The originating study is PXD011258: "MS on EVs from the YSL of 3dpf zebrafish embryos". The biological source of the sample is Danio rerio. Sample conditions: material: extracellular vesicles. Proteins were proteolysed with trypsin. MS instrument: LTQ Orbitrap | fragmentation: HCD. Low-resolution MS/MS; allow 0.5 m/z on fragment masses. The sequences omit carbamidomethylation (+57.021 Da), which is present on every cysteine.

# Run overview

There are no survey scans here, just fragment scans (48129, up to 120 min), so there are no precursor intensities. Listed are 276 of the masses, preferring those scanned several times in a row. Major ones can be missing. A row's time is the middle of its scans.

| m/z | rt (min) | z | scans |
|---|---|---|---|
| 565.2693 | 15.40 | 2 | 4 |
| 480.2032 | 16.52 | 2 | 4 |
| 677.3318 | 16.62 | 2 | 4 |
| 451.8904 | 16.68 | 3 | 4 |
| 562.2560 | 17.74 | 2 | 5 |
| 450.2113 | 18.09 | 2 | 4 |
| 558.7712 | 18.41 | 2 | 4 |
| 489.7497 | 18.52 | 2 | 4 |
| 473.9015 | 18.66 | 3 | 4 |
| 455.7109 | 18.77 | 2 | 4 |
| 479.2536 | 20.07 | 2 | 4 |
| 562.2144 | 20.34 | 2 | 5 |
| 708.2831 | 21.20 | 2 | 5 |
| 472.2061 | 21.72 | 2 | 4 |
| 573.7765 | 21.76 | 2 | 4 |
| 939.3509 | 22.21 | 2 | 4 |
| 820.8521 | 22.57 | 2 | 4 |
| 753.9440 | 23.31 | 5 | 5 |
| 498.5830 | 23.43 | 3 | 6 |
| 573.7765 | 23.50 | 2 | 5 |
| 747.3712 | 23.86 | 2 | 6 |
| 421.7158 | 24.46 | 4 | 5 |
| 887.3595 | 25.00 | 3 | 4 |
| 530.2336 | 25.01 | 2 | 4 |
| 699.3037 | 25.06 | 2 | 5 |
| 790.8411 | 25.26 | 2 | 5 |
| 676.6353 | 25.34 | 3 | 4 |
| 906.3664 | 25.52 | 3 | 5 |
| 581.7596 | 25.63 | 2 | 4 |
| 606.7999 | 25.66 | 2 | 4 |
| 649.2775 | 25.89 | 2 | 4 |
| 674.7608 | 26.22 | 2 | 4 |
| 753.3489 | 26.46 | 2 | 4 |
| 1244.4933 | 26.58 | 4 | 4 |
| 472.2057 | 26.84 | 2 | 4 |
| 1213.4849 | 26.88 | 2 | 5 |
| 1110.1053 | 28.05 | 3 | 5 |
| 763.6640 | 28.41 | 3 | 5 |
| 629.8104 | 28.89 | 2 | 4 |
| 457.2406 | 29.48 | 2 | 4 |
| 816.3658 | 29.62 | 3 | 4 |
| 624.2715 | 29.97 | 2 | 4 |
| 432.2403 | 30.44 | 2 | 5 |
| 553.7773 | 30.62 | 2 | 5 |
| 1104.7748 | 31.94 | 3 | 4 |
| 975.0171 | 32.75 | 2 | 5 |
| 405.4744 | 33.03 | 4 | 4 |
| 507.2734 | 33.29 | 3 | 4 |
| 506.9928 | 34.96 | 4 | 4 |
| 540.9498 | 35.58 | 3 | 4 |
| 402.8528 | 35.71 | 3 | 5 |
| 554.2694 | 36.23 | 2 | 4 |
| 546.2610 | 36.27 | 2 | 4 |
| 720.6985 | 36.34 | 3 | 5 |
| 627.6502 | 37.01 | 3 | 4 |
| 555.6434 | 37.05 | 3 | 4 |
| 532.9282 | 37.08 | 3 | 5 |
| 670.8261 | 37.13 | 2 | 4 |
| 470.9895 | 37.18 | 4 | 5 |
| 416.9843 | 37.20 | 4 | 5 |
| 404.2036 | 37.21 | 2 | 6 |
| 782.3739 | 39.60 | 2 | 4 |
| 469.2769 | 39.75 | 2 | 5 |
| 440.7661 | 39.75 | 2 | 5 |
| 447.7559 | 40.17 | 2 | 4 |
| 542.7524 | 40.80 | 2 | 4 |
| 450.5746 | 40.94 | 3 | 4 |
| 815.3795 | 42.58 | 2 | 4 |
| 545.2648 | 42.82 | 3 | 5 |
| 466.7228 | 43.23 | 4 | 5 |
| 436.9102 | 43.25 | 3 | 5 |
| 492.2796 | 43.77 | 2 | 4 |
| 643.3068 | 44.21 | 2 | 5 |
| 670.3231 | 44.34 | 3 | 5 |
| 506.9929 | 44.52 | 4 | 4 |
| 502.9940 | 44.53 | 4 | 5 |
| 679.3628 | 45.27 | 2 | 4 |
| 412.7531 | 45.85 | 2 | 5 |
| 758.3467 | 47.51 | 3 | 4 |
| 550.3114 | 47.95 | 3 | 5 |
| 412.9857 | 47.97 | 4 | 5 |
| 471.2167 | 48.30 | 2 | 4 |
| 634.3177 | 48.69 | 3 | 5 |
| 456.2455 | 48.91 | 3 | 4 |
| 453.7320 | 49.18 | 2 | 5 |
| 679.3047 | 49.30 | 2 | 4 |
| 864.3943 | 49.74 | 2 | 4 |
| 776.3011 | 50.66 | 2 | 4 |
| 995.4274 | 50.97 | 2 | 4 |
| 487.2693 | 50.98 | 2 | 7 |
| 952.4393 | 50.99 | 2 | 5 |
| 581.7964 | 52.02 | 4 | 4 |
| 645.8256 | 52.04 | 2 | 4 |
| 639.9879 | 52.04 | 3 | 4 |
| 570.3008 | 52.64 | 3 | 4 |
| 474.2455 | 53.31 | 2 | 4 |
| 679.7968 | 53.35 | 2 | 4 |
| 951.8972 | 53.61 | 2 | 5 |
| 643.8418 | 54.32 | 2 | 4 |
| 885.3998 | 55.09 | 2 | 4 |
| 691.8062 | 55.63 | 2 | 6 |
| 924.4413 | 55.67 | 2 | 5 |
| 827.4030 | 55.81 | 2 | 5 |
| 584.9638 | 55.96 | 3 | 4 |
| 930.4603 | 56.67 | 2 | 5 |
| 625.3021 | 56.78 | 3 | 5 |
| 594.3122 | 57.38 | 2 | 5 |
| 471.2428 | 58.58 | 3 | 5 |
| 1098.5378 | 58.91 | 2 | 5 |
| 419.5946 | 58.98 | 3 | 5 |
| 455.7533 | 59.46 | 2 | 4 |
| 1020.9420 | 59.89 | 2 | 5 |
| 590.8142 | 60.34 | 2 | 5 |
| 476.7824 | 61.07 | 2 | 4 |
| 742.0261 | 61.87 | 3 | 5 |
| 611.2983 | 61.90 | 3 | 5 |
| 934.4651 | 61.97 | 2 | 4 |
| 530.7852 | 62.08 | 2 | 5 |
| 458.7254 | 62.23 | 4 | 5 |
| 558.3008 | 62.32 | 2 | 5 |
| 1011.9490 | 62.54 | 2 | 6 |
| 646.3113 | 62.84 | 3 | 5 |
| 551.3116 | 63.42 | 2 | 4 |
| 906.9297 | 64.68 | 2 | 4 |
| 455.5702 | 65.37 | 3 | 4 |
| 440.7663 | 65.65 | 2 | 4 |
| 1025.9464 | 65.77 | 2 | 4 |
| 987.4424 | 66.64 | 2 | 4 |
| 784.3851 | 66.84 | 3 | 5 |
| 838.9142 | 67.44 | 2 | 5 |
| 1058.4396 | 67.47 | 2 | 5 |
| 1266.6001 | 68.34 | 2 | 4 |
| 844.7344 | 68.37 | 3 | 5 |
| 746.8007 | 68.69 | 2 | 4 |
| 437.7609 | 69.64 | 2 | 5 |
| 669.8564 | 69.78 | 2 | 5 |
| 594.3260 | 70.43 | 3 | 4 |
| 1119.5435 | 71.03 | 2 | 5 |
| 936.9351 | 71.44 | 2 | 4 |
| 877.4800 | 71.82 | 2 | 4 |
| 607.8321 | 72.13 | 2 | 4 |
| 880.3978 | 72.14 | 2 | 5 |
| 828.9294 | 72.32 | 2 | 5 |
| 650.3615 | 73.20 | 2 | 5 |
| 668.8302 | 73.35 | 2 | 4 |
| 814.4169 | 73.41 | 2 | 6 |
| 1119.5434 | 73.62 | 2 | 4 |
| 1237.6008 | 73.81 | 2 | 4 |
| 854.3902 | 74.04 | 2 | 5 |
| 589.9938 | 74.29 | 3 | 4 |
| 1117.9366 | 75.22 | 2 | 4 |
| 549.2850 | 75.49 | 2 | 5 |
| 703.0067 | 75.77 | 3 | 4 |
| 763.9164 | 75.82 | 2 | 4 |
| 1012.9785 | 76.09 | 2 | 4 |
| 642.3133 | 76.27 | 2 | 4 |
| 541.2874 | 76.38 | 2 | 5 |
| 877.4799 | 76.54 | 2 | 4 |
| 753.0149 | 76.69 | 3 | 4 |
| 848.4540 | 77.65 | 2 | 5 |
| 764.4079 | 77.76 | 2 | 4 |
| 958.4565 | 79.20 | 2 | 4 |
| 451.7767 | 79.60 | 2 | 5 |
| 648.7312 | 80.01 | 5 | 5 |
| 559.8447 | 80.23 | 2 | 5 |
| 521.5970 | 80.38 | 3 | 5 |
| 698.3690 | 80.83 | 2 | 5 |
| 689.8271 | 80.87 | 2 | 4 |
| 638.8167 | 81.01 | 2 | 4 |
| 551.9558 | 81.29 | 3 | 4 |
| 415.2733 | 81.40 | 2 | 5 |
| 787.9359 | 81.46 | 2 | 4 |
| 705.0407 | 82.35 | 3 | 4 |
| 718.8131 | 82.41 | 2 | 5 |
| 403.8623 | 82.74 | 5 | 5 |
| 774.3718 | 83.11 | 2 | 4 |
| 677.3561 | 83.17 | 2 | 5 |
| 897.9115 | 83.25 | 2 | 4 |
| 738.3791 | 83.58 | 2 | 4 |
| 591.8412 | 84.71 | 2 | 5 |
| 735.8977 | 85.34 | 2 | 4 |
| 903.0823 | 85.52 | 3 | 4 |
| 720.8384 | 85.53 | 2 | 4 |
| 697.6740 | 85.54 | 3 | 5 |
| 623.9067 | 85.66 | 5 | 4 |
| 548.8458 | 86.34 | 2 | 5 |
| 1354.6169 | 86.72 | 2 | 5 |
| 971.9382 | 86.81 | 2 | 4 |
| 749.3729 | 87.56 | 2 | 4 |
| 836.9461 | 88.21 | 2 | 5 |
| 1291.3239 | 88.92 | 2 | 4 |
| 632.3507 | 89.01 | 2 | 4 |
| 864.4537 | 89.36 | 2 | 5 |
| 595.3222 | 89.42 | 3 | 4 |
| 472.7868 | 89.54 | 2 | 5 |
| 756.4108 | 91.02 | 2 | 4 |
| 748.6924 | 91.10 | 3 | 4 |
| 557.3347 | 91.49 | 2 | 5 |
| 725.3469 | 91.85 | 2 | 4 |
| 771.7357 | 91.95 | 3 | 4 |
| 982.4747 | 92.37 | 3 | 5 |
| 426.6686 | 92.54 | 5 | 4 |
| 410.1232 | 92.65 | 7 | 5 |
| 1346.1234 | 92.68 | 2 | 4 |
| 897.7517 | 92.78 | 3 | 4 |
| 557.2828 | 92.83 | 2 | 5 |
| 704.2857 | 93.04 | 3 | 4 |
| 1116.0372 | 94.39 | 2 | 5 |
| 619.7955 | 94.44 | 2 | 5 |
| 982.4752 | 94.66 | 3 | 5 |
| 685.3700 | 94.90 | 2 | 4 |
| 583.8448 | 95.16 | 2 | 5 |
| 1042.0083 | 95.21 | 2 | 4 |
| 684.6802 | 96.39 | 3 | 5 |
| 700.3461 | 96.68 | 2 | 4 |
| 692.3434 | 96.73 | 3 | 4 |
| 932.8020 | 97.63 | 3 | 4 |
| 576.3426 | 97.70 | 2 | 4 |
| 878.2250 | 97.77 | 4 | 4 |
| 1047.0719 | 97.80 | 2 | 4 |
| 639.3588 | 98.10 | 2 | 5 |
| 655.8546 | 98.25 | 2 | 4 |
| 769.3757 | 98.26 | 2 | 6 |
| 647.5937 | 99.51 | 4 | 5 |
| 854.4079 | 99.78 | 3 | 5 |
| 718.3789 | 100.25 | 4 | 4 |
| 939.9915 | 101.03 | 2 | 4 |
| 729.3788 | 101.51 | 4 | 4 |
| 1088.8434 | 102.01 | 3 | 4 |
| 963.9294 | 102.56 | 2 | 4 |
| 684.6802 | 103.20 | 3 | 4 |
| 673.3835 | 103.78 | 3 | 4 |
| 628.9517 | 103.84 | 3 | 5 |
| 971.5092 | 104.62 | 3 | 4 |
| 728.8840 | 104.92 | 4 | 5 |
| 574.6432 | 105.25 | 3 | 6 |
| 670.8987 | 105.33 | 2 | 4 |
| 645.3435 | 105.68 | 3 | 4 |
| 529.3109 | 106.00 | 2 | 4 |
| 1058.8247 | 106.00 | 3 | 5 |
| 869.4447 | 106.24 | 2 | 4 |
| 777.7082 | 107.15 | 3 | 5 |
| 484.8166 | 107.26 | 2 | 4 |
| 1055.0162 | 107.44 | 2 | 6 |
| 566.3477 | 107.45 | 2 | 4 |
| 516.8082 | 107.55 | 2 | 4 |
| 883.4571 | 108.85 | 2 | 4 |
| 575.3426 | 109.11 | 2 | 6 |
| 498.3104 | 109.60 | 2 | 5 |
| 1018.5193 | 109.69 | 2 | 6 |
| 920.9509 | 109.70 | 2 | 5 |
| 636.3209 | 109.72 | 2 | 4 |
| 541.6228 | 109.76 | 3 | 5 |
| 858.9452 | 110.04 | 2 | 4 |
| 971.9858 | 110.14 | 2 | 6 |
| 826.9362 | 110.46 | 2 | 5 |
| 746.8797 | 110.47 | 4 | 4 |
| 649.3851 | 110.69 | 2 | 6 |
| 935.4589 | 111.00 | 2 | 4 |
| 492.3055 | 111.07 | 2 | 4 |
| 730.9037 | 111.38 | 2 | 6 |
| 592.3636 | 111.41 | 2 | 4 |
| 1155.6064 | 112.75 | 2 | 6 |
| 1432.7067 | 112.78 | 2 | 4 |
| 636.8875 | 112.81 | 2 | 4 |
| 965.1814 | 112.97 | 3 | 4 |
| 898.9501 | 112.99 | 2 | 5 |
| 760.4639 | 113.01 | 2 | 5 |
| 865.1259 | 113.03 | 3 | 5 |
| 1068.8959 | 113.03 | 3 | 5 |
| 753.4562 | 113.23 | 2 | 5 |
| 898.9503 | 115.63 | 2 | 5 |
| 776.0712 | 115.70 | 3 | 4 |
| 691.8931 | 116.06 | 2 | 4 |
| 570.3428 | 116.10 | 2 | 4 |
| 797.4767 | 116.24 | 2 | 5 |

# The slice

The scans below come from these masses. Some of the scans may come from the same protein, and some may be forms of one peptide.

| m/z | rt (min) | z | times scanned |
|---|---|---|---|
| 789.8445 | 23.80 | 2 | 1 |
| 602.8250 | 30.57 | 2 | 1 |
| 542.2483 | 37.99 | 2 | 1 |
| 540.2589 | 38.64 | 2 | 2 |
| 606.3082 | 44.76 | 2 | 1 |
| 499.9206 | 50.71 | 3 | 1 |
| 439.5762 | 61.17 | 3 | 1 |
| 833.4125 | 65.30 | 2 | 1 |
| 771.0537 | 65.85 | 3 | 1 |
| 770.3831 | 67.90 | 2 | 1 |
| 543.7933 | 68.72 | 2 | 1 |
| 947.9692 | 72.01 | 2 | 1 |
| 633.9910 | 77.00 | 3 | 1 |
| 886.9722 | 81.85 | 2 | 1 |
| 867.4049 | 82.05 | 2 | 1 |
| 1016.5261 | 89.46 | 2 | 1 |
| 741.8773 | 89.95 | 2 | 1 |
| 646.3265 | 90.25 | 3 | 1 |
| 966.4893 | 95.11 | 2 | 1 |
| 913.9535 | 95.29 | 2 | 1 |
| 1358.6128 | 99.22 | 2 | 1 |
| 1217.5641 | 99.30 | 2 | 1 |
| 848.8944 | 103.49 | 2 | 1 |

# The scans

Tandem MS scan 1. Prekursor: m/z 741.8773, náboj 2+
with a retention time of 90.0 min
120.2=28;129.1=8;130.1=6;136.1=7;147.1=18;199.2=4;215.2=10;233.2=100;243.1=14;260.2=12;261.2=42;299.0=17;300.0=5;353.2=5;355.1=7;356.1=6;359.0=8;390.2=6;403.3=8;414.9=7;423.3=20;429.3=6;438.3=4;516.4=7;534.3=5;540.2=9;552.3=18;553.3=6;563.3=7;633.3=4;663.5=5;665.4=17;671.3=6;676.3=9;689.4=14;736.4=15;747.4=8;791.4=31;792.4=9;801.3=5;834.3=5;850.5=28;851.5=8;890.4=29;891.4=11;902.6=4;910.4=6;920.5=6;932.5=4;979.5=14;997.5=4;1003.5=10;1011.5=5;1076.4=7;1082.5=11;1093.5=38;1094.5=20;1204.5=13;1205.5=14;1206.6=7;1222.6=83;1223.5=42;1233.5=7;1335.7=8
Best match: FLENENALEYLK (confidence 0.99)
Protein: Paraoxonase (pon2, Q6NXA5)
Interpreted peaks: 233.2 -> a2, 1222.6 -> y10, 261.2 -> b2, 1093.5 -> y9, 850.5 -> y7, 423.3 -> y3, 1094.5 -> y9 M+1, 552.3 -> y4, 147.1 -> y1, 665.4 -> y5, 736.4 -> y6, 1205.5 -> b10-H2O or y10-NH3, 243.1 -> b2-H2O or y2-NH3, 979.5 -> y8, 1204.5 -> y10-H2O, 260.2 -> y2, 851.5 -> y7 M+1, 747.4 -> b6, 129.1 -> y1-H2O, 1335.7 -> y11, 136.1 -> Imm-Y, 1076.4 -> y9-NH3, 390.2 -> b3, 553.3 -> y4 M+1, 534.3 -> y4-H2O, 801.3 -> b7-NH3, 633.3 -> b5

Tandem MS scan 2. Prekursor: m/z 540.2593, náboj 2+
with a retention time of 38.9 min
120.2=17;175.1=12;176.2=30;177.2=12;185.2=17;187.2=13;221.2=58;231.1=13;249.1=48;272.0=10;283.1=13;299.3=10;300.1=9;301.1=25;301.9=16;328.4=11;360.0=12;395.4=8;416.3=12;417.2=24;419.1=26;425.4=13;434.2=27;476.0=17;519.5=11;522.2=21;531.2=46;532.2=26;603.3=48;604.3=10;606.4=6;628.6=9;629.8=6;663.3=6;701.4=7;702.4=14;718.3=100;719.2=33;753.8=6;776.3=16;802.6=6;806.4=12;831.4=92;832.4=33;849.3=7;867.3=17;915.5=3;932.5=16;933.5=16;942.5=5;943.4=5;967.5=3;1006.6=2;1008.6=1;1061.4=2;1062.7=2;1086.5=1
Best match: FTIDADQNR (confidence 0.99)
Protein: Integrin alpha 3 protein (itga3b, D7PS99)
Interpreted peaks: 718.3 -> y6, 831.4 -> y7, 221.2 -> a2, 249.1 -> b2, 603.3 -> y5, 531.2 -> p-H2O^2, 719.2 -> y6 M+1, 832.4 -> y7 M+1, 417.2 -> y3, 932.5 -> y8, 231.1 -> b2-H2O, 416.3 -> y7^2, 175.1 -> y1, 604.3 -> y5 M+1, 272.0 -> y2-NH3, 701.4 -> y6-NH3, 663.3 -> b6, 915.5 -> y8-NH3

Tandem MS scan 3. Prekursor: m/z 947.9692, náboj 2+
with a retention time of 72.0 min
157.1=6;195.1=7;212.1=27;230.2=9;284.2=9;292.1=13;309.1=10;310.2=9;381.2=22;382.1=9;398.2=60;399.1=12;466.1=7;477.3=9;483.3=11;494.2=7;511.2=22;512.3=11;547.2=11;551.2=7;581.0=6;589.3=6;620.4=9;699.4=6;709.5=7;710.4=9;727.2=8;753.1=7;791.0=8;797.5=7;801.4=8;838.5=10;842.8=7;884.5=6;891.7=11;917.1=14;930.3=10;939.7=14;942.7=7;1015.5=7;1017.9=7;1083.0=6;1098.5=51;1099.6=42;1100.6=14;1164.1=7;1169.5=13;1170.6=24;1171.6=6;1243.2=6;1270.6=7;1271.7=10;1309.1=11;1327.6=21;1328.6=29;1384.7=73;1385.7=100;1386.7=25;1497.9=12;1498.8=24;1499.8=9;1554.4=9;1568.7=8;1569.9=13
Best match: NPDAIGGTAPYQYSTALR (confidence 0.99)
Protein: FRAS1-related extracellular matrix 2b (frem2b, B6IDE7)
Interpreted peaks: 1384.7 -> y13, 398.2 -> b4, 1098.5 -> y9, 1099.6 -> y9 M+1, 212.1 -> b2, 511.2 -> b5, 381.2 -> b4-NH3, 1327.6 -> y12, 1169.5 -> y10, 399.1 -> b4 M+1, 1497.9 -> y14, 483.3 -> a5, 547.2 -> y5, 309.1 -> b3-H2O, 838.5 -> y7, 710.4 -> y6, 1568.7 -> y15, 195.1 -> b2-NH3, 551.2 -> b6-NH3, 842.8 -> y16^2, 709.5 -> b8-NH3, 797.5 -> b9, 494.2 -> b5-NH3, 1270.6 -> y11, 157.1 -> y1-H2O

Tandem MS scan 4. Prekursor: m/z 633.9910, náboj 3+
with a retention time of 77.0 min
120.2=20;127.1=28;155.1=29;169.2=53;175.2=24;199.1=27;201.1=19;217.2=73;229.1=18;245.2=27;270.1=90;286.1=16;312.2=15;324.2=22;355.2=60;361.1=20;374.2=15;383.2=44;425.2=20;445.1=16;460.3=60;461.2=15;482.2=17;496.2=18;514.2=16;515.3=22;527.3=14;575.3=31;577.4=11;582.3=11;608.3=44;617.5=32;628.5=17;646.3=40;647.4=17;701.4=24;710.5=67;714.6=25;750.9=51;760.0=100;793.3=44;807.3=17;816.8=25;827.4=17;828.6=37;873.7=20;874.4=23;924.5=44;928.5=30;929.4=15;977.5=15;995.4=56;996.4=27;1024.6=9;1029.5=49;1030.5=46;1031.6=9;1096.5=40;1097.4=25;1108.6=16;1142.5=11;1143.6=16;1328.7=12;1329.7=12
Best match: IMEVVDAITTTAQSHQR (confidence 0.99)
Protein: a variant or close relative of ATP-dependent 6-phosphofructokinase (pfkma, Q66HV8)
Interpreted peaks: 217.2 -> a2, 1029.5 -> y9, 828.6 -> y15^2, 928.5 -> y8, 245.2 -> b2, 714.6 -> y13^2, 175.2 -> y1, 515.3 -> y9^2, 827.4 -> y7, 286.1 -> y2-NH3, 929.4 -> y8 M+1, 374.2 -> b3, 527.3 -> y4, 1328.7 -> y12, 1142.5 -> y10

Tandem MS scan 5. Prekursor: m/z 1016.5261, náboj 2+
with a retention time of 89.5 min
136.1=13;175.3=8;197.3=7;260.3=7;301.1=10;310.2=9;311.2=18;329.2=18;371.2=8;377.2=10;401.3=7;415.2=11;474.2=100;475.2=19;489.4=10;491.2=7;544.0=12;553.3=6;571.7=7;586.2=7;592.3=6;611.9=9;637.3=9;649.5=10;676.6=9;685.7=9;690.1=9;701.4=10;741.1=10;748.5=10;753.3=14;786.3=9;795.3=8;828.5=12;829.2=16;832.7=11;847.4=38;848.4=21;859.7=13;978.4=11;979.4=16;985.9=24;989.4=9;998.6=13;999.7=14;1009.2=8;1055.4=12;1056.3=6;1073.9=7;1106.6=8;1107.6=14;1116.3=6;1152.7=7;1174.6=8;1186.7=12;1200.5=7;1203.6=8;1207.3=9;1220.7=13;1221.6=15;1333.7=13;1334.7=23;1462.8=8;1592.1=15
Best match: ISQIEQLNQMPLYPTEK (confidence 0.99)
Protein: RNA helicase aquarius isoform X1 (aqr, A0AC58HMG0)
Interpreted peaks: 474.2 -> y4, 847.4 -> y7, 848.4 -> y7 M+1, 475.2 -> y4 M+1, 329.2 -> b3, 311.2 -> b3-H2O, 136.1 -> Imm-Y, 1220.7 -> y10, 1333.7 -> y11, 978.4 -> y8, 377.2 -> y3, 301.1 -> a3, 637.3 -> y5, 1203.6 -> y10-NH3, 1106.6 -> y9, 795.3 -> b7-NH3, 553.3 -> b5-H2O

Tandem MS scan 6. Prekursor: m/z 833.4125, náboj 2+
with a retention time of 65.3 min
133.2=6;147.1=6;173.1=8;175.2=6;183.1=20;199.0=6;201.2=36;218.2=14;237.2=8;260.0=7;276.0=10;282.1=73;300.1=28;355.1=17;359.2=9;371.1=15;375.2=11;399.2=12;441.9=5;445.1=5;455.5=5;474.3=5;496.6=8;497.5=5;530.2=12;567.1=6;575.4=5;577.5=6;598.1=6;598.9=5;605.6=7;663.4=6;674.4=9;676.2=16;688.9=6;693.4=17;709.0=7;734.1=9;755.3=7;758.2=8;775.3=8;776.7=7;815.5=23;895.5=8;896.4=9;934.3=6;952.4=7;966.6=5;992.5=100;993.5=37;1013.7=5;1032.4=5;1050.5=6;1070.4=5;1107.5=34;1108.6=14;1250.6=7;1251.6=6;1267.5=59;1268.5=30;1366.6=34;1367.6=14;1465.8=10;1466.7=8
Best match: VTVVCDPSDYNVVAK (confidence 0.99)
Protein: Bifunctional purine biosynthesis protein ATIC (atic, B3DKL0)
Interpreted peaks: 992.5 -> y9, 282.1 -> b3-H2O, 1267.5 -> y11, 993.5 -> y9 M+1, 201.2 -> b2, 1107.5 -> y10, 1366.6 -> y12, 1268.5 -> y11 M+1, 300.1 -> b3, 183.1 -> b2-H2O, 693.4 -> y6, 371.1 -> a4, 218.2 -> y2, 1367.6 -> y12 M+1, 1108.6 -> y10 M+1, 399.2 -> b4, 530.2 -> y5, 1465.8 -> y13, 674.4 -> b6, 895.5 -> y8, 173.1 -> a2, 1466.7 -> y13 M+1, 147.1 -> y1

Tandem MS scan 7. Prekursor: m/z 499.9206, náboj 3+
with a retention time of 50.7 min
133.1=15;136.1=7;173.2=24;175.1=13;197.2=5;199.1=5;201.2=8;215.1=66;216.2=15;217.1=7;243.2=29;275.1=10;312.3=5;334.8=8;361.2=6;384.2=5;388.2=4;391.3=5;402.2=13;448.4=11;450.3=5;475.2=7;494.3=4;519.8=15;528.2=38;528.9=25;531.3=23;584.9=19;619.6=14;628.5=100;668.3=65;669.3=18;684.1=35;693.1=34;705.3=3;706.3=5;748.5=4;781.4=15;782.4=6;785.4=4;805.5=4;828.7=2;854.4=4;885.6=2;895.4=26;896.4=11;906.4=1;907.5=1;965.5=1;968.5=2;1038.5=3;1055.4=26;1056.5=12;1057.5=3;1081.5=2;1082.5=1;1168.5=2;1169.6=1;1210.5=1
Best match: LESLCNIHENIR (confidence 0.99)
Protein: Coatomer subunit alpha (copa, Q6DRK5)
Interpreted peaks: 628.5 -> y10^2, 215.1 -> a2, 668.3 -> y5, 528.2 -> y8^2, 684.1 -> y11-H2O^2, 693.1 -> y11^2, 243.2 -> b2, 1055.4 -> y8, 895.4 -> y7, 531.3 -> y4, 584.9 -> y9^2, 669.3 -> y5 M+1, 781.4 -> y6, 402.2 -> y3, 175.1 -> y1, 1056.5 -> y8 M+1, 896.4 -> y7 M+1, 448.4 -> y7^2, 334.8 -> y5^2, 475.2 -> b8-H2O^2, 782.4 -> y6 M+1, 312.3 -> b3-H2O, 391.3 -> y6^2, 1038.5 -> y8-NH3, 1168.5 -> y9, 1169.6 -> y9 M+1, 1210.5 -> b10

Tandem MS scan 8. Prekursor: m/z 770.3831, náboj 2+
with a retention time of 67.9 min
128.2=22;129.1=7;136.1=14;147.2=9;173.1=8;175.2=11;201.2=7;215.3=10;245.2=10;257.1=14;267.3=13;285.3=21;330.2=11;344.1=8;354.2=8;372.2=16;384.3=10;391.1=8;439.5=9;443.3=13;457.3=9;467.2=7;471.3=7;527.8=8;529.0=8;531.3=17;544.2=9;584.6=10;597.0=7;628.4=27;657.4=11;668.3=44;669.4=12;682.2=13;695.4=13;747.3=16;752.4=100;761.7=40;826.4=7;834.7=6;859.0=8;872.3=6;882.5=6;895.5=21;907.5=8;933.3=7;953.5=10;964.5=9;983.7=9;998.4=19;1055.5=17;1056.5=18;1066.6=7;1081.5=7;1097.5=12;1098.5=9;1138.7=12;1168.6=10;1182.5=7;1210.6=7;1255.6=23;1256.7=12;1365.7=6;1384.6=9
Relative to scan 7, this peptide measures about 42.01 Da heavier. Recurring here: that scan's y1, y4, y5, y6^2, y7, y8, y9 and y10^2. Shifted by that mass: scan 7's b2 to 285.3.
Best match: [+42.0106]-LESLCNIHENIR (confidence 0.80)
Protein: Coatomer subunit alpha (copa, Q6DRK5), if the peptide is right
Interpreted peaks: 668.3 -> y5, 761.7 -> p-H2O^2, 628.4 -> y10^2, 1255.6 -> y10, 128.2 -> a1, 895.5 -> y7, 285.3 -> b2, 531.3 -> y4, 1055.5 -> y8, 372.2 -> b3, 257.1 -> a2, 267.3 -> b2-H2O, 1256.7 -> y10 M+1, 1138.7 -> b9, 669.4 -> y5 M+1, 175.2 -> y1, 1168.6 -> y9, 384.3 -> y3-H2O, 1384.6 -> y11, 457.3 -> a4, 344.1 -> a3, 354.2 -> b3-H2O, 391.1 -> y6^2, 467.2 -> b4-H2O, 872.3 -> b7, 1365.7 -> b11

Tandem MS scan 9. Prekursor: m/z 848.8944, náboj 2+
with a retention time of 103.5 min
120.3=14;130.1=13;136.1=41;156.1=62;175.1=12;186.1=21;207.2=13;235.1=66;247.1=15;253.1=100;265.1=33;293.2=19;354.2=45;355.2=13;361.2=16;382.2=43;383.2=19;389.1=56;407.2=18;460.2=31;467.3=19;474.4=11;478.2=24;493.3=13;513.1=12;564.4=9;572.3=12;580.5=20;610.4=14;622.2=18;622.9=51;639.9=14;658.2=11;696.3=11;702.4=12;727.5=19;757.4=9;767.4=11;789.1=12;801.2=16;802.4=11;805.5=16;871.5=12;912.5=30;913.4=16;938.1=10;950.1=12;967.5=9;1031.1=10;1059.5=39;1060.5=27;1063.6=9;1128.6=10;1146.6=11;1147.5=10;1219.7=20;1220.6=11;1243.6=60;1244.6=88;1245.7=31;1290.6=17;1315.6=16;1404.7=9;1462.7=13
Best match: EYNACFGQFILTPH (confidence 0.99)
Protein: Multifunctional protein CAD (cad, A0A8M3AL15)
Interpreted peaks: 253.1 -> y2, 235.1 -> y2-H2O, 156.1 -> y1, 389.1 -> b3-H2O, 354.2 -> y3, 136.1 -> Imm-Y, 1059.5 -> y9, 265.1 -> a2, 460.2 -> b4-H2O, 912.5 -> y8, 1060.5 -> y9 M+1, 478.2 -> b4, 1219.7 -> y10, 580.5 -> y5, 727.5 -> y6, 467.3 -> y4, 293.2 -> b2, 407.2 -> b3, 1290.6 -> y11, 1315.6 -> a11, 913.4 -> y8 M+1, 610.4 -> y10^2 or a5, 355.2 -> y3 M+1, 767.4 -> b6-H2O, 1220.6 -> y10 M+1, 1404.7 -> y12

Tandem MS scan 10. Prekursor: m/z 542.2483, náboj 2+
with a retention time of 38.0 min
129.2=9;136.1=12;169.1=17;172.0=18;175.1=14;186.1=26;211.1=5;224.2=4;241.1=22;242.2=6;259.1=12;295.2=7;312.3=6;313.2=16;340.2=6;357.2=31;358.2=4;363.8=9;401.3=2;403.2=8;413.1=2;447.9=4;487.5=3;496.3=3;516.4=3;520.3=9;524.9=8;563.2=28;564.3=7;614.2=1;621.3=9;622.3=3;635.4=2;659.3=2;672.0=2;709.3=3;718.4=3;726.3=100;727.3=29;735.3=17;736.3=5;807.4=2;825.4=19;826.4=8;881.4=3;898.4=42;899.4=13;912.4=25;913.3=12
Best match: GNSVYCLDR (confidence 0.99)
Protein: Coatomer subunit alpha (copa, Q6DRK5)
Interpreted peaks: 726.3 -> y5, 727.3 -> y5 M+1, 563.2 -> y4, 912.4 -> y7, 241.1 -> b3-H2O, 825.4 -> y6, 172.0 -> b2, 175.1 -> y1, 136.1 -> Imm-Y, 913.3 -> y7 M+1, 259.1 -> b3, 363.8 -> y5^2, 826.4 -> y6 M+1, 403.2 -> y3, 564.3 -> y4 M+1, 340.2 -> b4-H2O, 358.2 -> b4, 881.4 -> a8, 709.3 -> y5-NH3, 413.1 -> y6^2, 807.4 -> y6-H2O

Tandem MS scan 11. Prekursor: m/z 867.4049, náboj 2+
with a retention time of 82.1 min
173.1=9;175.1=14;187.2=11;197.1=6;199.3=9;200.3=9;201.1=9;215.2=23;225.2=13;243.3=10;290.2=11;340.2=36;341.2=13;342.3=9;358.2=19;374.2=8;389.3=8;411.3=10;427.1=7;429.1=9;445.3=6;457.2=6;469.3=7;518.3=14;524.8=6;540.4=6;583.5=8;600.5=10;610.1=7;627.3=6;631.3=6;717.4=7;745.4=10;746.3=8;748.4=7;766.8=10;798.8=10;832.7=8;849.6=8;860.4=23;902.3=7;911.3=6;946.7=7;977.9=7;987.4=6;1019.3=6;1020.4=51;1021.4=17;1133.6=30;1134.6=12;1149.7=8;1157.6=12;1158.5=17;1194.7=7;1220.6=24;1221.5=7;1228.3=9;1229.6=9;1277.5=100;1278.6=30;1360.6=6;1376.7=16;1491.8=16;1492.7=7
Best match: EIDVGSLCDNIEVDR (confidence 0.99)
Protein: Paraoxonase (pon2, Q6NXA5)
Interpreted peaks: 1277.5 -> y11, 1020.4 -> y8, 340.2 -> b3-H2O, 1133.6 -> y9, 1278.6 -> y11 M+1, 1220.6 -> y10, 215.2 -> a2, 860.4 -> y7, 358.2 -> b3, 1021.4 -> y8 M+1, 1491.8 -> y13, 1376.7 -> y12, 175.1 -> y1, 518.3 -> y4, 225.2 -> b2-H2O, 1134.6 -> y9 M+1, 290.2 -> y2, 745.4 -> y6, 243.3 -> b2, 389.3 -> y3, 1492.7 -> y13 M+1, 1221.5 -> y10 M+1, 631.3 -> y5, 457.2 -> b4

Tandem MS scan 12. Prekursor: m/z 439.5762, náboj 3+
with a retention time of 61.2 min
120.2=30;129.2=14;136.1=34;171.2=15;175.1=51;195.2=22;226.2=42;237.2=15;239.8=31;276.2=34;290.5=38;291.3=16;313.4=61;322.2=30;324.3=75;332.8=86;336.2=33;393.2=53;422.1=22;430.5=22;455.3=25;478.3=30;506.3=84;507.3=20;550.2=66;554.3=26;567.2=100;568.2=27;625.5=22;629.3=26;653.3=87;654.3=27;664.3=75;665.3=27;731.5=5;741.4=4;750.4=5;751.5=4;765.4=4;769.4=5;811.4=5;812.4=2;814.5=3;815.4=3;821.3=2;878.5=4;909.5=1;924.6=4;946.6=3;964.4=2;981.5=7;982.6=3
Best match: VVHGLFPQYTR (confidence 0.99)
Protein: 1-phosphatidylinositol phosphodiesterase-like isoform X1 (si:dkey-152b24.6, E7F6Q4)
Interpreted peaks: 567.2 -> y4, 653.3 -> b6, 332.8 -> y5^2, 506.3 -> b5, 664.3 -> y5, 393.2 -> b4, 175.1 -> y1, 136.1 -> Imm-Y, 276.2 -> y2, 336.2 -> b3, 120.2 -> Imm-F, 654.3 -> b6 M+1, 665.3 -> y5 M+1, 568.2 -> y4 M+1, 422.1 -> y3-NH3, 507.3 -> b5 M+1, 171.2 -> a2, 981.5 -> y8, 811.4 -> y6, 750.4 -> b7, 924.6 -> y7, 878.5 -> b8, 982.6 -> y8 M+1, 812.4 -> y6 M+1, 964.4 -> y8-NH3

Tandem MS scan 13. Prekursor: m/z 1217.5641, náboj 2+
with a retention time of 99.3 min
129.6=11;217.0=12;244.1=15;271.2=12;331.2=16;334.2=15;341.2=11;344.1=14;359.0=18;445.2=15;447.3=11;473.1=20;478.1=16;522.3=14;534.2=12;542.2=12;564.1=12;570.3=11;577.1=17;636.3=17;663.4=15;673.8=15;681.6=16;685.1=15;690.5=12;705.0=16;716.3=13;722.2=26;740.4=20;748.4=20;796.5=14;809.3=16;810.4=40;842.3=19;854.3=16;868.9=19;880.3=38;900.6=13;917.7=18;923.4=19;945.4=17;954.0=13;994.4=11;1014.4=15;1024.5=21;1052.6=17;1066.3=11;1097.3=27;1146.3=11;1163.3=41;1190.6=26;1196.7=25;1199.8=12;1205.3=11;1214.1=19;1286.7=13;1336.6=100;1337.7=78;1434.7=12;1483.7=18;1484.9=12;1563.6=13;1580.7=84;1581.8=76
Best match: FADENYNPFPSQTLEFSSNVK (confidence 0.99)
Protein: Integrin alpha 3 protein (itga3b, D7PS99)
Interpreted peaks: 1336.6 -> y12, 1580.7 -> y14, 1337.7 -> y12 M+1, 1581.8 -> y14 M+1, 810.4 -> y7, 722.2 -> b6-H2O, 1024.5 -> y9, 923.4 -> y8, 1483.7 -> y13, 577.1 -> b5, 854.3 -> b7, 334.2 -> b3, 663.4 -> y6-H2O, 1484.9 -> y13 M+1, 534.2 -> y5, 447.3 -> y4

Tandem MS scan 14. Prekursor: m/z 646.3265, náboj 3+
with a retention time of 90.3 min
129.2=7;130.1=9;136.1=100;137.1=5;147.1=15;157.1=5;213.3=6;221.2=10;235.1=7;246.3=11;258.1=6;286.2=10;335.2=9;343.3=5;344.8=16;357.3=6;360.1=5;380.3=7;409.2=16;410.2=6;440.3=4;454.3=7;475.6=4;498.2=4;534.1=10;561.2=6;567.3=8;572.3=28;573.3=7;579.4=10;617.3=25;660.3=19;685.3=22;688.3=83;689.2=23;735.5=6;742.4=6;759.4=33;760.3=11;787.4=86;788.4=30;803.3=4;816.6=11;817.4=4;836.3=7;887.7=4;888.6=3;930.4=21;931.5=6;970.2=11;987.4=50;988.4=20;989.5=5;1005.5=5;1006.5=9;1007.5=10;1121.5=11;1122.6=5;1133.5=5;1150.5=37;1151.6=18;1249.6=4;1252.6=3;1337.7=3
Best match: ERPAYAVYGNMLYYVK (confidence 0.95)
Protein: Coatomer subunit alpha (copa, Q6DRK5)
Interpreted peaks: 136.1 -> Imm-Y, 787.4 -> b7, 688.3 -> b6, 987.4 -> y8, 1150.5 -> y9, 759.4 -> a7, 788.4 -> b7 M+1, 572.3 -> y4, 617.3 -> b5, 689.2 -> b6 M+1, 685.3 -> y5, 930.4 -> y7, 988.4 -> y8 M+1, 660.3 -> a6, 1151.6 -> y9 M+1, 344.8 -> b6^2, 409.2 -> y3, 147.1 -> y1, 246.3 -> y2, 816.6 -> y6, 1121.5 -> b10, 1007.5 -> b9, 286.2 -> b2, 130.1 -> y1-NH3, 573.3 -> y4 M+1, 454.3 -> b4, 129.2 -> y1-H2O, 258.1 -> a2, 561.2 -> b10^2, 742.4 -> y12^2, 931.5 -> y7 M+1, 410.2 -> y3 M+1, 1133.5 -> y9-NH3, 1122.6 -> b10 M+1, 343.3 -> y5^2, 1249.6 -> y10, 817.4 -> y6 M+1, 1252.6 -> b11

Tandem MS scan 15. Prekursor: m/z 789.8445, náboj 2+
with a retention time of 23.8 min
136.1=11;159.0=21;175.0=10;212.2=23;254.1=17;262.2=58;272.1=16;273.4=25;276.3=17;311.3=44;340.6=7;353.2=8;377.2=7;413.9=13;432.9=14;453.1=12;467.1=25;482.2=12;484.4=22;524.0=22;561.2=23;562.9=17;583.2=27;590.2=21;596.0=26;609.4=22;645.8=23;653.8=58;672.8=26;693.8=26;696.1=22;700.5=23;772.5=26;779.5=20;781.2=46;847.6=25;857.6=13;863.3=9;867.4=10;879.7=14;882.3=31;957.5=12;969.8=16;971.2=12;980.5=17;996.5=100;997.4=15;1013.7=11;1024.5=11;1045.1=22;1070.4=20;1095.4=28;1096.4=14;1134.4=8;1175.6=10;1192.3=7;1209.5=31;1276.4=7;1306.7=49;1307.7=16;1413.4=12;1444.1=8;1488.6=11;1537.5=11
Best match: TGNPNVNTDGTMDSR (confidence 0.99)
Protein: Acetylcholinesterase (ache, Q9DDE3)
Interpreted peaks: 996.5 -> y9, 653.8 -> y12^2, 262.2 -> y2, 1306.7 -> y12, 1209.5 -> y11, 882.3 -> y8, 1095.4 -> y10, 583.2 -> b6, 467.1 -> b5-NH3, 273.4 -> b3, 484.4 -> b5, 609.4 -> y5, 159.0 -> b2, 1307.7 -> y12 M+1, 997.4 -> y9 M+1, 1096.4 -> y10 M+1, 175.0 -> y1, 353.2 -> b4-NH3, 1192.3 -> y11-NH3, 377.2 -> y3

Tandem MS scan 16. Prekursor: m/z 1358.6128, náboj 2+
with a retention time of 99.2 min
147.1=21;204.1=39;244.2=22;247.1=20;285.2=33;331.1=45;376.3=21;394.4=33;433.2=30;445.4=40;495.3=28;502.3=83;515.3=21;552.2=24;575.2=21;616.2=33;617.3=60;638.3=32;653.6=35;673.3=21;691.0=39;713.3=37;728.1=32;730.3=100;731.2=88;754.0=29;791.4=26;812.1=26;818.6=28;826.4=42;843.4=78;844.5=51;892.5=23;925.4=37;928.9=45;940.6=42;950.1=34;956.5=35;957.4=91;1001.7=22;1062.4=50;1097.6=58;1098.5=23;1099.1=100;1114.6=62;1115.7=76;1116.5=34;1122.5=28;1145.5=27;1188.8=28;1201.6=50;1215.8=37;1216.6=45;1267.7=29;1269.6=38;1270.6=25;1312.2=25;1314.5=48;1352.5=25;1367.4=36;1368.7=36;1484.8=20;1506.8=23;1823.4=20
Best match: no peptide assigned

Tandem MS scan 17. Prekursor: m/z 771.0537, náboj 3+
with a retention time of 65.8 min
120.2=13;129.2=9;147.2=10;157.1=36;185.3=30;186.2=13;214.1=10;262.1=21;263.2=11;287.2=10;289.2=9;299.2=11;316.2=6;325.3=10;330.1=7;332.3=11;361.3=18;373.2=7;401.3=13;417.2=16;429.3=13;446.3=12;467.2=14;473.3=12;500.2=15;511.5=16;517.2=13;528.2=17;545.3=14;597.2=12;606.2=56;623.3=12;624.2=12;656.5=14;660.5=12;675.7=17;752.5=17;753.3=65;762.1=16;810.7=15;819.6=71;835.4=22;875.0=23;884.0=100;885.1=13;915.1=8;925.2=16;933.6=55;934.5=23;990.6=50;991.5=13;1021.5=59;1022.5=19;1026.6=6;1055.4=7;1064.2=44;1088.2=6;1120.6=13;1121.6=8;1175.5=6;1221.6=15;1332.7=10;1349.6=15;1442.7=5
Best match: ALFNVECQQTVSVTKPCTTK (confidence 0.99)
Protein: Midkine (mdka, Q9W767)
Interpreted peaks: 884.0 -> y15^2, 819.6 -> y14^2, 1021.5 -> y9, 606.2 -> y5, 933.6 -> y16^2, 990.6 -> y17^2, 1064.2 -> y18^2, 157.1 -> a2, 185.3 -> b2, 875.0 -> y15-H2O^2, 835.4 -> y7, 1022.5 -> y9 M+1, 675.7 -> y12^2, 528.2 -> b5-NH3, 511.5 -> y9^2, 1349.6 -> y12, 1221.6 -> y11, 545.3 -> b5, 1120.6 -> y10 or y19^2, 120.2 -> Imm-F, 446.3 -> b4, 147.2 -> y1, 1332.7 -> y12-NH3

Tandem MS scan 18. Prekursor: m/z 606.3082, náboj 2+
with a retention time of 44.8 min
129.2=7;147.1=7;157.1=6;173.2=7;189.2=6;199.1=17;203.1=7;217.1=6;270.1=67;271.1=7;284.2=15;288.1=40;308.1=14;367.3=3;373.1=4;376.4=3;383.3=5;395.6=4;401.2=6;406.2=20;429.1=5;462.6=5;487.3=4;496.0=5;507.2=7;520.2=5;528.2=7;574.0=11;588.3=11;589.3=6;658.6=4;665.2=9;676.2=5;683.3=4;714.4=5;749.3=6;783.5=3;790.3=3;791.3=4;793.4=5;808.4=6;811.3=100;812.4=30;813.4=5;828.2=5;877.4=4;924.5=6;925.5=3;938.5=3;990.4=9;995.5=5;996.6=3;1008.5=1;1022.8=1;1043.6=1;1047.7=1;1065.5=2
Best match: DTALPAEMVHK (confidence 0.99)
Protein: Reticulon (rtn4a, Q4G5V9)
Interpreted peaks: 811.3 -> y7, 270.1 -> b3-H2O, 288.1 -> b3, 812.4 -> y7 M+1, 406.2 -> y7^2, 199.1 -> b2-H2O, 284.2 -> y2, 129.2 -> y1-H2O, 147.1 -> y1, 924.5 -> y8, 217.1 -> b2, 401.2 -> b4, 189.2 -> a2, 714.4 -> y6, 793.4 -> y7-H2O, 995.5 -> y9, 925.5 -> y8 M+1, 996.6 -> y9 M+1, 1065.5 -> b10

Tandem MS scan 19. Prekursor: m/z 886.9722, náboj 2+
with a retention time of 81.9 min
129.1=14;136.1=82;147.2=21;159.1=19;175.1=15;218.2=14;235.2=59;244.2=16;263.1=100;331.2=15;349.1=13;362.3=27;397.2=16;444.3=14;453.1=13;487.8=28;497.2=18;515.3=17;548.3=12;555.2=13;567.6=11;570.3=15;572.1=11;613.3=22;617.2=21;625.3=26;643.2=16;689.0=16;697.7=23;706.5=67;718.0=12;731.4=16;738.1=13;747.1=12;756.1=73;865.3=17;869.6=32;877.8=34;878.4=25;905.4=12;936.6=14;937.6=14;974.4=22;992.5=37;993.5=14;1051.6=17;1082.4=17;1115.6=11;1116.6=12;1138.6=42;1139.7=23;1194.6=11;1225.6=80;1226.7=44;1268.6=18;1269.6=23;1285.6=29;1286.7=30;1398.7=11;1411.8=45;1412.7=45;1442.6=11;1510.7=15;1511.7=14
Best match: YVVWSSDANHVALLAK (confidence 0.99)
Protein: Coatomer subunit alpha (copa, Q6DRK5)
Interpreted peaks: 263.1 -> b2, 1225.6 -> y12, 756.1 -> y14^2, 706.5 -> y13^2, 235.2 -> a2, 1411.8 -> y13, 1412.7 -> y13 M+1, 1226.7 -> y12 M+1, 1138.6 -> y11, 877.8 -> p-H2O^2, 362.3 -> b3, 1139.7 -> y11 M+1, 613.3 -> y12^2, 617.2 -> b5-H2O, 147.2 -> y1, 159.1 -> Imm-W, 497.2 -> y5-H2O, 515.3 -> y5, 865.3 -> y8, 1051.6 -> y10, 1510.7 -> y14, 331.2 -> y3, 936.6 -> y9, 218.2 -> y2, 1511.7 -> y14 M+1, 444.3 -> y4, 129.1 -> y1-H2O, 548.3 -> b4, 1442.6 -> b13

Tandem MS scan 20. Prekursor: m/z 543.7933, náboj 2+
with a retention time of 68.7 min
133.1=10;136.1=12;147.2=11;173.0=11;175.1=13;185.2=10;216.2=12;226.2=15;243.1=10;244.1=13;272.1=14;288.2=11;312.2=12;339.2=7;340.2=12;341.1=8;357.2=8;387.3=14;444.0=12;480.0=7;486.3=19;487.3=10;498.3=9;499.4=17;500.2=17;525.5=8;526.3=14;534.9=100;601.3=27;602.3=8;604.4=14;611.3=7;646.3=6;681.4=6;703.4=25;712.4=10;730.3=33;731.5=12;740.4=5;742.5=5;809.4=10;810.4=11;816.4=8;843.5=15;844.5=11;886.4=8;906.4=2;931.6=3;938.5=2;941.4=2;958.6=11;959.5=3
Best match: QDIEDVVLR (confidence 0.99)
Protein: RNA helicase aquarius isoform X1 (aqr, A0AC58HMG0)
Interpreted peaks: 534.9 -> p-H2O^2, 730.3 -> y6, 601.3 -> y5 or b5, 486.3 -> b4 or y4, 226.2 -> b2-H2O, 843.5 -> y7, 387.3 -> y3, 244.1 -> b2, 175.1 -> y1, 731.5 -> y6 M+1, 340.2 -> b3-NH3, 216.2 -> a2, 958.6 -> y8, 288.2 -> y2, 712.4 -> y6-H2O, 357.2 -> b3, 339.2 -> b3-H2O, 480.0 -> y8^2, 959.5 -> y8 M+1

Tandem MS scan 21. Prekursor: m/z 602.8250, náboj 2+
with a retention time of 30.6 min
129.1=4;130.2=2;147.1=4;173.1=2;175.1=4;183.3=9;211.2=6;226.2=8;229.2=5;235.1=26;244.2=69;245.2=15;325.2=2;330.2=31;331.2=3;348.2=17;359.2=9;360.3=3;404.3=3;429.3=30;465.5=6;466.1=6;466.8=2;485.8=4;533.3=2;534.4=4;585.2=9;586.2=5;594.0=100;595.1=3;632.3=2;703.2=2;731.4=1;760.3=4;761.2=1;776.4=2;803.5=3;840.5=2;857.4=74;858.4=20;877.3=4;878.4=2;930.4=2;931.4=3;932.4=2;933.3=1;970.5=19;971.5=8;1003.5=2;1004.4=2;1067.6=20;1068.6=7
Best match: HPIPGAVESAAR (confidence 0.99)
Protein: Multifunctional protein CAD (cad, A0A8M3AL15)
Interpreted peaks: 594.0 -> p-H2O^2, 857.4 -> y9, 330.2 -> b3-H2O, 429.3 -> y9^2, 235.1 -> b2, 1067.6 -> y11, 858.4 -> y9 M+1, 970.5 -> y10, 348.2 -> b3, 971.5 -> y10 M+1, 1068.6 -> y11 M+1, 229.2 -> y2-NH3, 534.4 -> y11^2, 175.1 -> y1, 760.3 -> y8, 485.8 -> y10^2, 404.3 -> y4, 931.4 -> a10, 840.5 -> y9-NH3, 632.3 -> y6, 533.3 -> y5, 761.2 -> y8 M+1

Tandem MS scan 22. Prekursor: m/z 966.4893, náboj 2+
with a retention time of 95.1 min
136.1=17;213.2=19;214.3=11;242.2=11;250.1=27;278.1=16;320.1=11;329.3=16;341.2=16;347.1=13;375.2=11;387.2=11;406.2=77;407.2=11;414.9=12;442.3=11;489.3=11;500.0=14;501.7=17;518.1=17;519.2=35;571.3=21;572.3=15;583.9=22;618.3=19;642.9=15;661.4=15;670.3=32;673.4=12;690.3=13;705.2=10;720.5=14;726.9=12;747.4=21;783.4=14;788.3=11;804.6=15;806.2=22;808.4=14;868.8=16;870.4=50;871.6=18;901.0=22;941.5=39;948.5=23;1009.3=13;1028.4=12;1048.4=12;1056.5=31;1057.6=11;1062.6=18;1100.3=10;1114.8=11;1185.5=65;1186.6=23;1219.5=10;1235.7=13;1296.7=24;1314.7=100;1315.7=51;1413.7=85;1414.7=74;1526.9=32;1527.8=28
Best match: NYQIVEEDASLVEIGPR (confidence 0.99)
Protein: Ribosome biogenesis protein BRX1 homolog (bxdc2, A0A0R4IBJ2)
Interpreted peaks: 1314.7 -> y12, 1413.7 -> y13, 406.2 -> b3, 1414.7 -> y13 M+1, 1185.5 -> y11, 1315.7 -> y12 M+1, 870.4 -> y8, 941.5 -> y9, 519.2 -> b4, 670.3 -> y6, 1526.9 -> y14, 1056.5 -> y10, 1527.8 -> y14 M+1, 250.1 -> a2, 1186.6 -> y11 M+1, 571.3 -> y5, 747.4 -> b6, 618.3 -> b5, 871.6 -> y8 M+1, 136.1 -> Imm-Y, 329.3 -> y3, 278.1 -> b2, 783.4 -> y7, 442.3 -> y4, 1057.6 -> y10 M+1, 407.2 -> b3 M+1

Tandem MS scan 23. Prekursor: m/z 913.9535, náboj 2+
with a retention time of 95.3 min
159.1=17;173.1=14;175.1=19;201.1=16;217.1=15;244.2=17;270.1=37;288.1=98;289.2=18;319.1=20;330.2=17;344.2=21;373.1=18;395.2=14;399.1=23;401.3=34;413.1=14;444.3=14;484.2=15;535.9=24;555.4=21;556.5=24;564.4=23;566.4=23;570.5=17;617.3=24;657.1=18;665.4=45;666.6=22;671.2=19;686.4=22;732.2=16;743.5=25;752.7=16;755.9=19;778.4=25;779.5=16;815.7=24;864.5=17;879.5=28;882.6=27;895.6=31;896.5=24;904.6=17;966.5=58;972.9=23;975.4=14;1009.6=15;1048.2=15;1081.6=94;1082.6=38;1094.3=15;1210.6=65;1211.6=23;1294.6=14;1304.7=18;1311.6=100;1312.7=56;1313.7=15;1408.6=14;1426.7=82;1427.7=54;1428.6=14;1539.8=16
Best match: ATDLDTEDSTLTYIIR (confidence 0.99)
Protein: FRAS1-related extracellular matrix 2b (frem2b, B6IDE7)
Interpreted peaks: 1311.6 -> y11, 288.1 -> b3, 1081.6 -> y9, 1426.7 -> y12, 1210.6 -> y10, 966.5 -> y8, 1312.7 -> y11 M+1, 1427.7 -> y12 M+1, 665.4 -> y5, 1082.6 -> y9 M+1, 270.1 -> b3-H2O or y2-H2O, 401.3 -> y3, 879.5 -> y7, 778.4 -> y6, 617.3 -> b6, 564.4 -> y4, 1211.6 -> y10 M+1, 175.1 -> y1, 373.1 -> a4, 1539.8 -> y13, 779.5 -> y6 M+1, 173.1 -> b2, 1294.6 -> y11-NH3, 1408.6 -> b13-H2O

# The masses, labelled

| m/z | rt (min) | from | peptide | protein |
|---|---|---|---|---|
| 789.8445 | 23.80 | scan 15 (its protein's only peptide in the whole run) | TGNPNVNTDGTMDSR | ache (rests on one peptide) |
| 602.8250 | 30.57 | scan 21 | HPIPGAVESAAR | cad |
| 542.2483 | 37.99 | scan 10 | GNSVYCLDR | copa |
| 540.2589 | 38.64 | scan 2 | FTIDADQNR | itga3b |
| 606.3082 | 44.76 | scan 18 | DTALPAEMVHK | rtn4a |
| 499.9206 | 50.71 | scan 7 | LESLCNIHENIR | copa |
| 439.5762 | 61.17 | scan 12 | VVHGLFPQYTR | si:dkey-152b24.6 |
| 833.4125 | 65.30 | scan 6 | VTVVCDPSDYNVVAK | atic |
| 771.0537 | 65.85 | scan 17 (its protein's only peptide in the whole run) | ALFNVECQQTVSVTKPCTTK | mdka (rests on one peptide) |
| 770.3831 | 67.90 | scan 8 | [+42.0106]-LESLCNIHENIR (uncertain) | copa, if the peptide is right |
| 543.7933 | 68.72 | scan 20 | QDIEDVVLR | aqr |
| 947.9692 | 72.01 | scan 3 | NPDAIGGTAPYQYSTALR | frem2b |
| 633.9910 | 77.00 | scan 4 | IMEVVDAITTTAQSHQR | a variant or close relative of pfkma |
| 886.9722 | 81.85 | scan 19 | YVVWSSDANHVALLAK | copa |
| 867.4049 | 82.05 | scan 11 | EIDVGSLCDNIEVDR | pon2 |
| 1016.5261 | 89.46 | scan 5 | ISQIEQLNQMPLYPTEK | aqr |
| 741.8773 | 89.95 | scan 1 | FLENENALEYLK | pon2 |
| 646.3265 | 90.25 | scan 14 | ERPAYAVYGNMLYYVK | copa |
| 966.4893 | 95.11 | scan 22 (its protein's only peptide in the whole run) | NYQIVEEDASLVEIGPR | bxdc2 (rests on one peptide) |
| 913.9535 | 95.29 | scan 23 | ATDLDTEDSTLTYIIR | frem2b |
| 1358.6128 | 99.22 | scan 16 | no label | - |
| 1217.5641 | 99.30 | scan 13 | FADENYNPFPSQTLEFSSNVK | itga3b |
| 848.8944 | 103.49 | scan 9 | EYNACFGQFILTPH | cad |

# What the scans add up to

- Scans 1 and 11: 2 peptides of Paraoxonase (pon2, Q6NXA5). These scans cover residues 145-156 and 260-274 of its 355 residues.
- Scans 2 and 13: 2 peptides of Integrin alpha 3 protein (itga3b, D7PS99). These scans cover residues 508-516 and 622-642 of its 1041 residues.
- Scans 3 and 23: 2 peptides of FRAS1-related extracellular matrix 2b (frem2b, B6IDE7). These scans cover residues 1277-1292 and 2549-2566 of its 3116 residues.
- Scans 5 and 20: 2 peptides of RNA helicase aquarius isoform X1 (aqr, A0AC58HMG0). These scans cover residues 418-434 and 486-494 of its 1547 residues.
- Scans 7, 10, 14 and 19: 4 peptides of Coatomer subunit alpha (copa, Q6DRK5). These scans cover residues 322-337, 493-508, 518-529 and 575-583 of its 1224 residues. Scan 8 may belong here too.
- Scans 9 and 21: 2 peptides of Multifunctional protein CAD (cad, A0A8M3AL15). These scans cover residues 2057-2068 and 2189-2202 of its 2256 residues.